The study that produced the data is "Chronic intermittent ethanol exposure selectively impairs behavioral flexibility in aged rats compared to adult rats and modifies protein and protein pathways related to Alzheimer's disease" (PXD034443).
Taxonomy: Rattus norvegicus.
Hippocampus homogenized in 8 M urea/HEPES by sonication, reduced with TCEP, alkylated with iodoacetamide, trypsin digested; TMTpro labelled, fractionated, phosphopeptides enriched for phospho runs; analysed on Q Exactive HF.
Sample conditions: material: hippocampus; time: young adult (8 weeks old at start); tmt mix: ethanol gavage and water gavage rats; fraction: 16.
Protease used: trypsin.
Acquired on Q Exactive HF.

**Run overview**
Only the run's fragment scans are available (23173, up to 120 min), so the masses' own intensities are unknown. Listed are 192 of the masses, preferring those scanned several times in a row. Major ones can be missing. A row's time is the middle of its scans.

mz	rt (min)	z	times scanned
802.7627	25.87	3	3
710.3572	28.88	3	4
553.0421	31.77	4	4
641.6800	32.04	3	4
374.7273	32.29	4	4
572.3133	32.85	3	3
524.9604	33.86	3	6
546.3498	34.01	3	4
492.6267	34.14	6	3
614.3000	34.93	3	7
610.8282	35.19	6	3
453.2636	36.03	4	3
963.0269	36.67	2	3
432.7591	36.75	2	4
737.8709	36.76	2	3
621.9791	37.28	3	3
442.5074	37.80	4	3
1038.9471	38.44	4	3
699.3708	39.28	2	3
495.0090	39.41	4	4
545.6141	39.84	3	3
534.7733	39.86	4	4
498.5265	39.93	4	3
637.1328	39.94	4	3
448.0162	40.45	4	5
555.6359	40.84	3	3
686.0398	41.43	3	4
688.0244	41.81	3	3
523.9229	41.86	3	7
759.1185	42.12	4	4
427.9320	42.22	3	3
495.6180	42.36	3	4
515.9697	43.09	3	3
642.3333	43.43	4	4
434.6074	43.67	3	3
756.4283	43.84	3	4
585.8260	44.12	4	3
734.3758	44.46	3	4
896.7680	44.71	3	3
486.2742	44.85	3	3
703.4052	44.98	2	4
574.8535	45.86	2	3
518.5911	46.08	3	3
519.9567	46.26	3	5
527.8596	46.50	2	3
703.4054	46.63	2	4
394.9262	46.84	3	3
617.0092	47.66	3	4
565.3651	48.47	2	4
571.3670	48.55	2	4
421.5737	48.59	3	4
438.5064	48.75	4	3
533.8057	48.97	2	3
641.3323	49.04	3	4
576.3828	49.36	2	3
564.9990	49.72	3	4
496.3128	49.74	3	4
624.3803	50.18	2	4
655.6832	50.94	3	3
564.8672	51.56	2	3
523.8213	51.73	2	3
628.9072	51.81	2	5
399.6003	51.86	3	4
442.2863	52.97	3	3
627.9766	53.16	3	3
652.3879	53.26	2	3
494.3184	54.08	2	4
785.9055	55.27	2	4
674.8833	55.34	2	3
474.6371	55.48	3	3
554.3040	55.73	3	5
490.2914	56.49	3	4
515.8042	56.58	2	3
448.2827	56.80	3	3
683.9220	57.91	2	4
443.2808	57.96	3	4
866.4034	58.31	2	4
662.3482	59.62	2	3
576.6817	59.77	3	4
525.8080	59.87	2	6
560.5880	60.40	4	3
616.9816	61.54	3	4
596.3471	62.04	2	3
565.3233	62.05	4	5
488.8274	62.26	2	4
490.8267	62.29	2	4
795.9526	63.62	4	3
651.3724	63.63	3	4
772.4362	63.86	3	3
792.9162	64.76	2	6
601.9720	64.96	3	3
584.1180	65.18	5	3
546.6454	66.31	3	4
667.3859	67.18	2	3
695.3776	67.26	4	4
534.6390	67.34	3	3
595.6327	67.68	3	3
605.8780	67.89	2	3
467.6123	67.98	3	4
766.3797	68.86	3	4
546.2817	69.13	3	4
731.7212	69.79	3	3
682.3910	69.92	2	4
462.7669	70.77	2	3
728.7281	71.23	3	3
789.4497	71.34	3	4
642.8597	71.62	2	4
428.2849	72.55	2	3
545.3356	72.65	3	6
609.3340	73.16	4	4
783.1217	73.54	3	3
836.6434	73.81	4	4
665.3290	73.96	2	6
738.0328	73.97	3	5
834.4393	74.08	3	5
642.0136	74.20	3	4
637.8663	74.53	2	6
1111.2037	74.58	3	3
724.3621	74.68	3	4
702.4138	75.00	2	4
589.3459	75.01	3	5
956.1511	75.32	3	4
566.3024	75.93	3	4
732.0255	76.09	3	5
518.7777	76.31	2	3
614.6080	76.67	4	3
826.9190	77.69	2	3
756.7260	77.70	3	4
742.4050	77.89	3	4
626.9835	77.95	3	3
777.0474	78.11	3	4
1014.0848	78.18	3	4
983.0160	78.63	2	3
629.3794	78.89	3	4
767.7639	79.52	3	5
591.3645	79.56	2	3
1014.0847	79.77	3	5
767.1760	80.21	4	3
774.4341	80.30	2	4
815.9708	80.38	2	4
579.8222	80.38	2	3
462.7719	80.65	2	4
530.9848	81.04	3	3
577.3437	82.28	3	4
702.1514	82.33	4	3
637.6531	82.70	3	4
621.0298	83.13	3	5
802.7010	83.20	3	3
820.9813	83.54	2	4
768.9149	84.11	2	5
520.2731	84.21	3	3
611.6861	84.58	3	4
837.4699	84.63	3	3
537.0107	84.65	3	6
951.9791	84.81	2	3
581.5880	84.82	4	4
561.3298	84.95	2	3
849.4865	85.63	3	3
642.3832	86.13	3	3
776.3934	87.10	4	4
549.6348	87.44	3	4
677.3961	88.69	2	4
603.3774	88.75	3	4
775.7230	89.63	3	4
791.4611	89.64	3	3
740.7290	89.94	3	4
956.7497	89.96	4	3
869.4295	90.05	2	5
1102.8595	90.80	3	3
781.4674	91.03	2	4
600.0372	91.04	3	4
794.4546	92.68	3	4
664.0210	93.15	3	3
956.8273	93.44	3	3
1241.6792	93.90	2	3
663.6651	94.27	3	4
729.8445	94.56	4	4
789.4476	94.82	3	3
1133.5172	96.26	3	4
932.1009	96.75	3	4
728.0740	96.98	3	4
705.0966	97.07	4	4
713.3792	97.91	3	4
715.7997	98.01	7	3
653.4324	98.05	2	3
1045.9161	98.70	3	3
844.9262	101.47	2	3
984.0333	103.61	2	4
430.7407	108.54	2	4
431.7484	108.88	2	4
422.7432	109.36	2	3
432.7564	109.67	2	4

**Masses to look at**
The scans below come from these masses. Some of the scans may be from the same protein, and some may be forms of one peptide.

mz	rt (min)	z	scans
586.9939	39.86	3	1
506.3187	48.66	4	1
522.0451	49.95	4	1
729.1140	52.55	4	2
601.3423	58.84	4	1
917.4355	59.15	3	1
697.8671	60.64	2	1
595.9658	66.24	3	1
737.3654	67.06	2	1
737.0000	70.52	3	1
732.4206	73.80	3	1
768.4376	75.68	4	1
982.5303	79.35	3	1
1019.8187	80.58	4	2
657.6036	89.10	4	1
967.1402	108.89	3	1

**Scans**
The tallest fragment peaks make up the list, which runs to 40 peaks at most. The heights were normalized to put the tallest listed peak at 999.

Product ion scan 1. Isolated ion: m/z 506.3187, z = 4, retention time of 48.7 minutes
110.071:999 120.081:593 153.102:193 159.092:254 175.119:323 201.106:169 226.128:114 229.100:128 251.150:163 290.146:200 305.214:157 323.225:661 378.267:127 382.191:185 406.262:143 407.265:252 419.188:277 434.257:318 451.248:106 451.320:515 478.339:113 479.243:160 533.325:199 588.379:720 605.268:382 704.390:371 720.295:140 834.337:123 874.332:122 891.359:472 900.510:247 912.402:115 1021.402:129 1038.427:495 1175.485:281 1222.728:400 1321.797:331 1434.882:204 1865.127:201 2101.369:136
Interpretation: (+304.21)-IDQK(+304.21)DLIHK(+304.21) (prob. 0.70)
Source protein: Pcyox1l protein (Pcyox1l, B5DEI0), if the peptide is right
Fragment matches: 110.071 H immonium, 305.214 intact tag, 451.320 y1, 533.325 b2, 588.379 y2, 1321.797 b6, 1434.882 b7

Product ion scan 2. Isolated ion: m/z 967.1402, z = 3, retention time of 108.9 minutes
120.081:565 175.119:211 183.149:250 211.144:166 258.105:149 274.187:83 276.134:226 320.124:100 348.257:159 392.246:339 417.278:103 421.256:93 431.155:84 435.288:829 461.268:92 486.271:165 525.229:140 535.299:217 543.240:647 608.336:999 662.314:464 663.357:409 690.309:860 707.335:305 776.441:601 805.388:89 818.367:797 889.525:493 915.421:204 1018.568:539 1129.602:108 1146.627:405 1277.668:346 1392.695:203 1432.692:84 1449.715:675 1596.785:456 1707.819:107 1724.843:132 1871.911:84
Interpretation: (+304.21)-SC(+47.98)FQPLFQFGDMQEIIQNFVR (prob. 0.90)
Source protein: Protein NDRG2 (Ndrg2, Q8VBU2)
Fragment matches: 120.081 F immonium, 175.119 y1, 183.149 internal PL-CO, 211.144 internal PL, 274.187 y2, 276.134 internal FQ, 320.124 internal FGD, 392.246 b1, 421.256 y3, 486.271 internal FQPL, 525.229 b2-H2O, 535.299 y4, 543.240 b2, 662.314 a3, 663.357 y5, 690.309 b3, 776.441 y6, 818.367 b4, 889.525 y7, 915.421 b5, 1018.568 y8, 1129.602 y9-NH3, 1146.627 y9, 1277.668 y10, 1392.695 y11, 1432.692 b9-H2O, 1449.715 y12, 1596.785 y13, 1707.819 y14-NH3, 1724.843 y14, 1871.911 y15

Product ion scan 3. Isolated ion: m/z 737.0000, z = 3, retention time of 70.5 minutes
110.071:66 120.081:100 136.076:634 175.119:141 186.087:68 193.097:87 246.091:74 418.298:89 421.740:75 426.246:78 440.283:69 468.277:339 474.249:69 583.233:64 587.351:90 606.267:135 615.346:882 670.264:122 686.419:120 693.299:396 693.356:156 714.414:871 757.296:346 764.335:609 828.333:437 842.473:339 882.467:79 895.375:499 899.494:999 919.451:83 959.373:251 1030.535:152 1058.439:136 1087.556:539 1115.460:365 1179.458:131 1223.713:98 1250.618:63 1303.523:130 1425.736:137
Interpretation: (+304.21)-YFVQGMGYMASSC(+57.02)M(+15.99)TR (prob. 0.99)
Source protein: Protein NDRG2 (Ndrg2, Q8VBU2)
Fragment matches: 120.081 F immonium, 136.076 Y immonium, 175.119 y1, 186.087 internal QG, 246.091 internal GMG, 440.283 a1, 468.277 b1, 583.233 y4, 587.351 a2, 606.267 y5-CH4SO, 615.346 b2, 670.264 y5, 686.419 a3, 693.299 y6-CH4SO, 714.414 b3, 757.296 y6, 764.335 y7-CH4SO, 828.333 y7, 842.473 b4, 882.467 b5-NH3, 895.375 y8-CH4SO, 899.494 b5, 959.373 y8, 1030.535 b6, 1058.439 y9-CH4SO, 1087.556 b7, 1115.460 y10-CH4SO, 1179.458 y10, 1250.618 b8, 1303.523 y12-CH4SO

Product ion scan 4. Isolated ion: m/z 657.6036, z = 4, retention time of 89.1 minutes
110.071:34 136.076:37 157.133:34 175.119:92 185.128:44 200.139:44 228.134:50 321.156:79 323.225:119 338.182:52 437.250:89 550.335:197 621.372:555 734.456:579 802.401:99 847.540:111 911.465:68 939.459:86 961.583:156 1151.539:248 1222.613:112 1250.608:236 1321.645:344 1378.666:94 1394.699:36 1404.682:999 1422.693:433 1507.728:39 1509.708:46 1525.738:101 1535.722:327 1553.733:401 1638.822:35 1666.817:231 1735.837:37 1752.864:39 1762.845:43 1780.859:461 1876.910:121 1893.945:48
Interpretation: (+304.21)-TSGHDHPDVATMLNILALVYR (prob. 0.99)
Source protein: Kinesin light chain 1 (Klc1, P37285)
Fragment matches: 110.071 H immonium, 136.076 Y immonium, 157.133 internal LA-CO, 175.119 y1, 185.128 internal LA, 200.139 internal LN-CO, 228.134 internal LN, 321.156 y2-NH3, 338.182 y2, 437.250 y3, 550.335 y4, 621.372 y5, 734.456 y6, 802.401 b5, 847.540 y7, 911.465 a6, 939.459 b6, 961.583 y8, 1151.539 b8, 1222.613 a9, 1250.608 b9, 1321.645 b10, 1394.699 a11, 1404.682 b11-H2O, 1422.693 b11, 1525.738 a12, 1535.722 b12-H2O, 1553.733 b12, 1638.822 a13, 1666.817 b13, 1752.864 a14, 1762.845 b14-H2O, 1780.859 b14, 1876.910 b15-NH3, 1893.945 b15

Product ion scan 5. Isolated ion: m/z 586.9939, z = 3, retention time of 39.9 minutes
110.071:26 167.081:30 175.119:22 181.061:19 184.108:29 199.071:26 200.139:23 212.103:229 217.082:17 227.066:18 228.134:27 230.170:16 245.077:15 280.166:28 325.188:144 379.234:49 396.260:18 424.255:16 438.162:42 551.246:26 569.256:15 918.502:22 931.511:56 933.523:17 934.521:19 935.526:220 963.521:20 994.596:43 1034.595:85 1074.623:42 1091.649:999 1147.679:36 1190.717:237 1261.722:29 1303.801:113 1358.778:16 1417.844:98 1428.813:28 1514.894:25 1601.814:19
Interpretation: EDPNLVPSVSNK(+304.21)R (prob. 0.99)
Source protein: Cytochrome c oxidase subunit 5B, mitochondrial (Cox5b, P12075)
Fragment matches: 175.119 y1, 184.108 internal PN-CO, 200.139 internal NL-CO, 212.103 internal PN, 217.082 a2, 227.066 b2-H2O, 228.134 internal NL, 245.077 b2, 325.188 internal PNL, 424.255 internal PNLV, 438.162 b4-H2O, 551.246 b5-H2O, 569.256 b5, 994.596 y6, 1074.623 y7-NH3, 1091.649 y7, 1190.717 y8, 1303.801 y9, 1417.844 y10, 1514.894 y11

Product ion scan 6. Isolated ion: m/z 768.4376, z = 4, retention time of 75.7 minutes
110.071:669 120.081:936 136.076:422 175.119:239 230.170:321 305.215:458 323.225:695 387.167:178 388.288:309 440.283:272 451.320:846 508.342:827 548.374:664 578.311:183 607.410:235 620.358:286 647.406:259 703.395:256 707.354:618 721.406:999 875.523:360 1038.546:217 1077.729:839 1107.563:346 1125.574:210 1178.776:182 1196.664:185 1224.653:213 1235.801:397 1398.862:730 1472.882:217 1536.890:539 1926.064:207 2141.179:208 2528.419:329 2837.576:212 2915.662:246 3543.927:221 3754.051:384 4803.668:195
Interpretation: (+304.21)-SVETPYGSVTFTVYGTPK(+304.21)PK(+304.21) (prob. 0.99)
Source protein: Protein NDRG2 (Ndrg2, Q8VBU2)
Fragment matches: 120.081 F immonium, 136.076 Y immonium, 305.215 intact tag, 451.320 y1, 548.374 y2, 620.358 b3, 703.395 b4-H2O, 721.406 b4, 1038.546 b7, 1077.729 y4, 1107.563 b8-H2O, 1125.574 b8, 1178.776 y5, 1224.653 b9, 1235.801 y6, 1398.862 y7

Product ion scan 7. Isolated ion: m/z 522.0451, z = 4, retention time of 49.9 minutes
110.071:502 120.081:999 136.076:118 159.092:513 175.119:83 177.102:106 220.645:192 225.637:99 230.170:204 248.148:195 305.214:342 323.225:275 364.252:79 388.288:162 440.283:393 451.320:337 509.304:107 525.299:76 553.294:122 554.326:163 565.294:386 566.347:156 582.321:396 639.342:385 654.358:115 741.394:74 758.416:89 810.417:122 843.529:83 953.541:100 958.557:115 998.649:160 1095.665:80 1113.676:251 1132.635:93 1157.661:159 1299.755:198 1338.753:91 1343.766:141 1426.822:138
Interpretation: (+304.21)-NYGFWDK(+304.21)DK(+304.21) (prob. 0.99)
Source protein: Hyaluronan and proteoglycan link protein 1 (Hapln1, P03994)
Fragment matches: 120.081 F immonium, 136.076 Y immonium, 159.092 W immonium, 305.214 intact tag, 451.320 y1, 554.326 a2, 565.294 b2-NH3, 566.347 y2, 582.321 b2, 639.342 b3, 998.649 y3, 1095.665 y4-H2O, 1113.676 y4, 1299.755 y5

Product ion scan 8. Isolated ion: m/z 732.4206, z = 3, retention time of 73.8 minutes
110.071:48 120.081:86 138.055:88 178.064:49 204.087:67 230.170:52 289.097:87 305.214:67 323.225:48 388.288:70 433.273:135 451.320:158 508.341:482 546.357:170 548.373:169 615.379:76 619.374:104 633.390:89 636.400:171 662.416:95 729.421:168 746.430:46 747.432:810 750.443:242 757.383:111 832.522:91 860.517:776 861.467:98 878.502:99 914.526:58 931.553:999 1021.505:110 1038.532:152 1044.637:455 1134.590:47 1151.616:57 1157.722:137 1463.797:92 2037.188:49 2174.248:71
Interpretation: (+304.21)-QLSNLALLC(+57.02)QNQGK(+304.21) (prob. 0.99)
Source protein: a variant or close relative of Kinesin light chain 1 (Klc1, P37285)
Fragment matches: 289.097 internal C(+57.02)Q, 305.214 intact tag, 433.273 b1, 451.320 y1, 508.341 y2, 546.357 b2, 615.379 b3-H2O, 619.374 y3-NH3, 633.390 b3, 636.400 y3, 729.421 b4-H2O, 747.432 b4, 750.443 y4, 832.522 a5, 860.517 b5, 861.467 y5-NH3, 878.502 y5, 914.526 b6-NH3, 931.553 b6, 1021.505 y6-NH3, 1038.532 y6, 1044.637 b7, 1134.590 y7-NH3, 1151.616 y7, 1157.722 b8

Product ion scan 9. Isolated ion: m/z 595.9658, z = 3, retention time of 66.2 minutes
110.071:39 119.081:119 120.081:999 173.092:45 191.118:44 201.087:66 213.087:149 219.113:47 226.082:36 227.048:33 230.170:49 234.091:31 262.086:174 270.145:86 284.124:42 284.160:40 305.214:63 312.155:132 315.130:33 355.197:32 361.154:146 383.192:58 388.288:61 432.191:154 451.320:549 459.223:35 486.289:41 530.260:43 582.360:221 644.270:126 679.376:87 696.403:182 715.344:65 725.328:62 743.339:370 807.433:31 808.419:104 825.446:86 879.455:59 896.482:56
Interpretation: TC(+57.02)VAPDVFAENMK(+304.21) (prob. 0.99)
Source protein: Hydroxymethylglutaryl-CoA synthase, cytoplasmic (Hmgcs1, P17425)
Fragment matches: 120.081 F immonium, 173.092 internal AE-CO, 191.118 internal FA-CO, 201.087 internal AE, 213.087 internal PD, 219.113 internal FA, 234.091 a2, 262.086 b2, 284.124 internal APD, 305.214 intact tag, 312.155 internal PDV, 315.130 internal AEN, 361.154 b3, 383.192 internal VAPD, 432.191 b4, 451.320 y1, 459.223 internal PDVF, 530.260 internal PDVFA, 582.360 y2, 644.270 b6, 679.376 y3-NH3, 696.403 y3, 715.344 a7, 725.328 b7-H2O, 743.339 b7, 807.433 y4-H2O, 808.419 y4-NH3, 825.446 y4, 879.455 y5-NH3, 896.482 y5

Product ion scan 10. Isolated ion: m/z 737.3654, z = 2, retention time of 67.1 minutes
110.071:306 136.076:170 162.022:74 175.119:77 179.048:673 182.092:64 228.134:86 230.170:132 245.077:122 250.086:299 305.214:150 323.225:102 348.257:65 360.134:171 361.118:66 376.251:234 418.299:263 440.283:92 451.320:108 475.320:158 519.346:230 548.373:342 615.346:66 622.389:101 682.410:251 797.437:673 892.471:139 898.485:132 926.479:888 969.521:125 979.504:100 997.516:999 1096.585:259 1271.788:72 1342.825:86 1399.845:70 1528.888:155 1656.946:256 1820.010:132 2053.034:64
Interpretation: (+304.21)-LTYDEAVQAC(+57.02) (prob. 0.99)
Source protein: Hyaluronan and proteoglycan link protein 1 (Hapln1, P03994)
Fragment matches: 136.076 Y immonium, 179.048 y1, 228.134 internal VQ, 245.077 internal DE, 250.086 y2, 305.214 intact tag, 360.134 y3-H2O, 361.118 y3-NH3, 418.299 b1, 519.346 b2, 682.410 b3, 797.437 b4, 898.485 a5, 926.479 b5, 969.521 a6, 979.504 b6-H2O, 997.516 b6, 1096.585 b7

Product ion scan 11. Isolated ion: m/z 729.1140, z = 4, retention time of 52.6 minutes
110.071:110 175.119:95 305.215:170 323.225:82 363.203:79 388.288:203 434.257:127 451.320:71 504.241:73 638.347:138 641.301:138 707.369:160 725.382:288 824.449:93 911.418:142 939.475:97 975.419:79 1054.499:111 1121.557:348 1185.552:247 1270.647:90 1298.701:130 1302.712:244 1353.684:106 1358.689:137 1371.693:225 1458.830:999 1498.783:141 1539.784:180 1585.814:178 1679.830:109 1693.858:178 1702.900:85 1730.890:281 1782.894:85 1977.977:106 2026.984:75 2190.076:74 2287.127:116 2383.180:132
Interpretation: (+304.21)-EFGSVDDENK(+304.21)PIWM(+15.99)HAEER (prob. 0.99)
Source protein: Kinesin light chain 1 (Klc1, P37285)
Fragment matches: 110.071 H immonium, 175.119 y1, 305.215 intact tag, 434.257 b1, 504.241 y4, 638.347 b3, 641.301 y5, 707.369 b4-H2O, 725.382 b4, 824.449 b5, 939.475 b6, 1054.499 b7, 1730.890 y11

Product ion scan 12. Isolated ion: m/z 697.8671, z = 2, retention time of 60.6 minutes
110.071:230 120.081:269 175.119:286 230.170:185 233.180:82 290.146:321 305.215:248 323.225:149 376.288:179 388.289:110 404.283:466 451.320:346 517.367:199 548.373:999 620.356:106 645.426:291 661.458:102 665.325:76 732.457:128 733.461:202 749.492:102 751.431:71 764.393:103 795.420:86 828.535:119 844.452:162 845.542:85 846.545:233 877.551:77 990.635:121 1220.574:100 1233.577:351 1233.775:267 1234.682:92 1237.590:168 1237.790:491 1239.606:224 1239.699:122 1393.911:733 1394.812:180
Interpretation: (+304.21)-MDNVLIDDR (prob. 0.90)
Source protein: Peptidyl-prolyl cis-trans isomerase (Ppil4, D4AEG3)
Fragment matches: 175.119 y1, 290.146 y2, 305.215 intact tag, 665.325 b3, 764.393 b4, 844.452 y7
Another precursor seems to contribute: (+304.21)-VIQSLPK(+304.21) (2+, m/z 696.96): 451.320 y1, 517.367 b2, 548.373 y2, 645.426 b3, 661.458 y3, 732.457 b4, 845.542 b5

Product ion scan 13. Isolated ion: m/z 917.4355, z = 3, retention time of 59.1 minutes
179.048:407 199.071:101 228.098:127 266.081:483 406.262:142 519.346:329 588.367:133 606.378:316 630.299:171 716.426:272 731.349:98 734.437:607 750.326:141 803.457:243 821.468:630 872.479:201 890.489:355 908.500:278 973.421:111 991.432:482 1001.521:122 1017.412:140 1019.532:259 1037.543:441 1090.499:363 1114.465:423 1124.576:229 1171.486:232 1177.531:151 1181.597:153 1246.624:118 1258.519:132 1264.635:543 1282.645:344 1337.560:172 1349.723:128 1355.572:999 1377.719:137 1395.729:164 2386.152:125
Interpretation: (+304.21)-TLSQSSESGTLPSGPPGHTMEVSC(+57.02) (prob. 0.99)
Source protein: Protein NDRG2 (Ndrg2, Q8VBU2)
Fragment matches: 179.048 y1, 266.081 y2, 406.262 b1, 519.346 b2, 588.367 b3-H2O, 606.378 b3, 716.426 b4-H2O, 734.437 b4, 803.457 b5-H2O, 821.468 b5, 890.489 b6-H2O, 908.500 b6, 1017.412 y9, 1019.532 b7-H2O, 1037.543 b7, 1114.465 y10, 1124.576 b8, 1171.486 y11, 1181.597 b9, 1258.519 y12, 1264.635 b10-H2O, 1282.645 b10, 1337.560 y13-H2O, 1355.572 y13, 1377.719 b11-H2O, 1395.729 b11, 2386.152 b21

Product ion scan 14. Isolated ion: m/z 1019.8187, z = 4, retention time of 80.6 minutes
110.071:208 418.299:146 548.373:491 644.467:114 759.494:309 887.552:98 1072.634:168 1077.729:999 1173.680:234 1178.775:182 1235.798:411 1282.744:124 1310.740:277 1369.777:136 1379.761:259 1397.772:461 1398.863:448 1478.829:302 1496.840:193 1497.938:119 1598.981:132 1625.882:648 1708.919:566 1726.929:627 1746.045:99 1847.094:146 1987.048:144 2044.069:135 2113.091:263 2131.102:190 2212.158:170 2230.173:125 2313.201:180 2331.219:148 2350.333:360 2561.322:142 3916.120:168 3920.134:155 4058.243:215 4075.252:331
Relative to scan 6, the neutral mass is about 1005.52 Da heavier. The peaks in common include that scan's y2, y4, y5, y6 and y7. Shifted by that mass: that scan's b3 to 1625.882 (b12 here), b4 to 1726.929 (b13 here), b7 to 2044.069 (b16 here), b8 to 2131.102 (b17 here), b9 to 2230.173 (b18 here).
Interpretation: (+304.21)-ILLDQGQTHSVETPYGSVTFTVYGTPK(+304.21)PK(+304.21) (prob. 0.99)
Source protein: Protein NDRG2 (Ndrg2, Q8VBU2)
Fragment matches: 110.071 H immonium, 418.299 b1, 548.373 y2, 644.467 b3, 759.494 b4, 887.552 b5, 1072.634 b7, 1077.729 y4, 1173.680 b8, 1178.775 y5, 1235.798 y6, 1282.744 a9, 1310.740 b9, 1369.777 a10, 1379.761 b10-H2O, 1397.772 b10, 1398.863 y7, 1478.829 b11-H2O, 1496.840 b11, 1497.938 y8, 1598.981 y9, 1625.882 b12, 1708.919 b13-H2O, 1726.929 b13, 1746.045 y10, 1847.094 y11, 1987.048 b15, 2044.069 b16, 2113.091 b17-H2O, 2131.102 b17, 2212.158 b18-H2O, 2230.173 b18, 2313.201 b19-H2O, 2331.219 b19, 2350.333 y16, 2561.322 b21-H2O

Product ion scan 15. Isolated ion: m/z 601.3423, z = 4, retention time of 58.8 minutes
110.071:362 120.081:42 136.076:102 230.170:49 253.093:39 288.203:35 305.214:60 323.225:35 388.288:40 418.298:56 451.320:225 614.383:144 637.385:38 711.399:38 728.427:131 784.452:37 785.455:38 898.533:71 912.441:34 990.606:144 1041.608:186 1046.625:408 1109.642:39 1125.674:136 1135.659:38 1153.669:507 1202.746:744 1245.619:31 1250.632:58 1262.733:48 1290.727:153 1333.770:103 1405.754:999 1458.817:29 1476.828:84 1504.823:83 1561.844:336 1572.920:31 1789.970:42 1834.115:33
Interpretation: (+304.21)-RPAIFTYHDVGLNYK(+304.21) (prob. 0.99)
Source protein: Protein NDRG2 (Ndrg2, Q8VBU2)
Fragment matches: 110.071 H immonium, 120.081 F immonium, 136.076 Y immonium, 253.093 internal HD, 305.214 intact tag, 451.320 y1, 614.383 y2, 711.399 y3-NH3, 728.427 y3, 898.533 y5, 990.606 b6, 1125.674 a7, 1135.659 b7-H2O, 1153.669 b7, 1262.733 a8, 1290.727 b8, 1405.754 b9, 1476.828 a10, 1504.823 b10, 1561.844 b11

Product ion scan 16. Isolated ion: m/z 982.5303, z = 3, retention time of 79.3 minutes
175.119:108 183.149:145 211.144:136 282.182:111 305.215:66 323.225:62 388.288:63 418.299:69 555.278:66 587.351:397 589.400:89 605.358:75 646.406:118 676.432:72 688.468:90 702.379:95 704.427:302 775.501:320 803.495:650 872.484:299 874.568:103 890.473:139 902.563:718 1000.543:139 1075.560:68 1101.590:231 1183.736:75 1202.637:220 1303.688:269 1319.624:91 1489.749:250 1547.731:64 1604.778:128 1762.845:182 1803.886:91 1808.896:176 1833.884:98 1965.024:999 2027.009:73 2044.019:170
Interpretation: VDK(+304.21)GVVPLAGTDGETTTQGLDGLLER (prob. 0.99)
Source protein: Fructose-bisphosphate aldolase C (Aldoc, P09117)
Fragment matches: 175.119 y1, 183.149 internal PL-CO, 211.144 internal PL, 282.182 internal PLA, 305.215 intact tag, 555.278 internal PLAGTD, 587.351 y5, 589.400 internal K(+304.21)GV, 605.358 internal DK(+304.21)G, 676.432 a4, 688.468 internal K(+304.21)GVV, 702.379 y6, 704.427 b4, 775.501 a5, 803.495 b5, 872.484 y8, 874.568 a6, 902.563 b6, 1000.543 y9, 1101.590 y10, 1183.736 b9, 1202.637 y11, 1303.688 y12, 1489.749 y14, 1604.778 y15, 1762.845 y17, 1833.884 y18, 2027.009 y20-NH3, 2044.019 y20

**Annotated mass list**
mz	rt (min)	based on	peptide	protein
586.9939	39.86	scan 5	EDPNLVPSVSNK(+304.21)R	Cox5b
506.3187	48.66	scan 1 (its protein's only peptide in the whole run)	(+304.21)-IDQK(+304.21)DLIHK(+304.21) (uncertain)	Pcyox1l, if the peptide is right (rests on one peptide)
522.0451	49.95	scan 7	(+304.21)-NYGFWDK(+304.21)DK(+304.21)	Hapln1
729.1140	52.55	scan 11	(+304.21)-EFGSVDDENK(+304.21)PIWM(+15.99)HAEER	Klc1
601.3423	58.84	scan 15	(+304.21)-RPAIFTYHDVGLNYK(+304.21)	Ndrg2
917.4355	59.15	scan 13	(+304.21)-TLSQSSESGTLPSGPPGHTMEVSC(+57.02)	Ndrg2
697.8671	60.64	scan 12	(+304.21)-MDNVLIDDR	Ppil4
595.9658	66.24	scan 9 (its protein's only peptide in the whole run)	TC(+57.02)VAPDVFAENMK(+304.21)	Hmgcs1 (rests on one peptide)
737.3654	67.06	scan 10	(+304.21)-LTYDEAVQAC(+57.02)	Hapln1
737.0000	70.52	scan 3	(+304.21)-YFVQGMGYMASSC(+57.02)M(+15.99)TR	Ndrg2
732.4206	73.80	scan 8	(+304.21)-QLSNLALLC(+57.02)QNQGK(+304.21)	a variant or close relative of Klc1
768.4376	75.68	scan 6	(+304.21)-SVETPYGSVTFTVYGTPK(+304.21)PK(+304.21)	Ndrg2
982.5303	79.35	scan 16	VDK(+304.21)GVVPLAGTDGETTTQGLDGLLER	Aldoc
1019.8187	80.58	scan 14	(+304.21)-ILLDQGQTHSVETPYGSVTFTVYGTPK(+304.21)PK(+304.21)	Ndrg2
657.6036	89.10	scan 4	(+304.21)-TSGHDHPDVATMLNILALVYR	Klc1
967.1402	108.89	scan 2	(+304.21)-SC(+47.98)FQPLFQFGDMQEIIQNFVR	Ndrg2

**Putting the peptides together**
- Scans 2, 3, 6, 13, 14 and 15: 6 peptides of Protein NDRG2 (Ndrg2, Q8VBU2). These scans cover residues 33-97, 309-324 and 348-371 of its 371 residues.
- Scans 4, 8 and 11: 3 peptides of Kinesin light chain 1 (Klc1, P37285) or of its close relatives.
- Scans 7 and 10: 2 peptides of Hyaluronan and proteoglycan link protein 1 (Hapln1, P03994). These scans cover residues 237-245 and 270-279 of its 354 residues.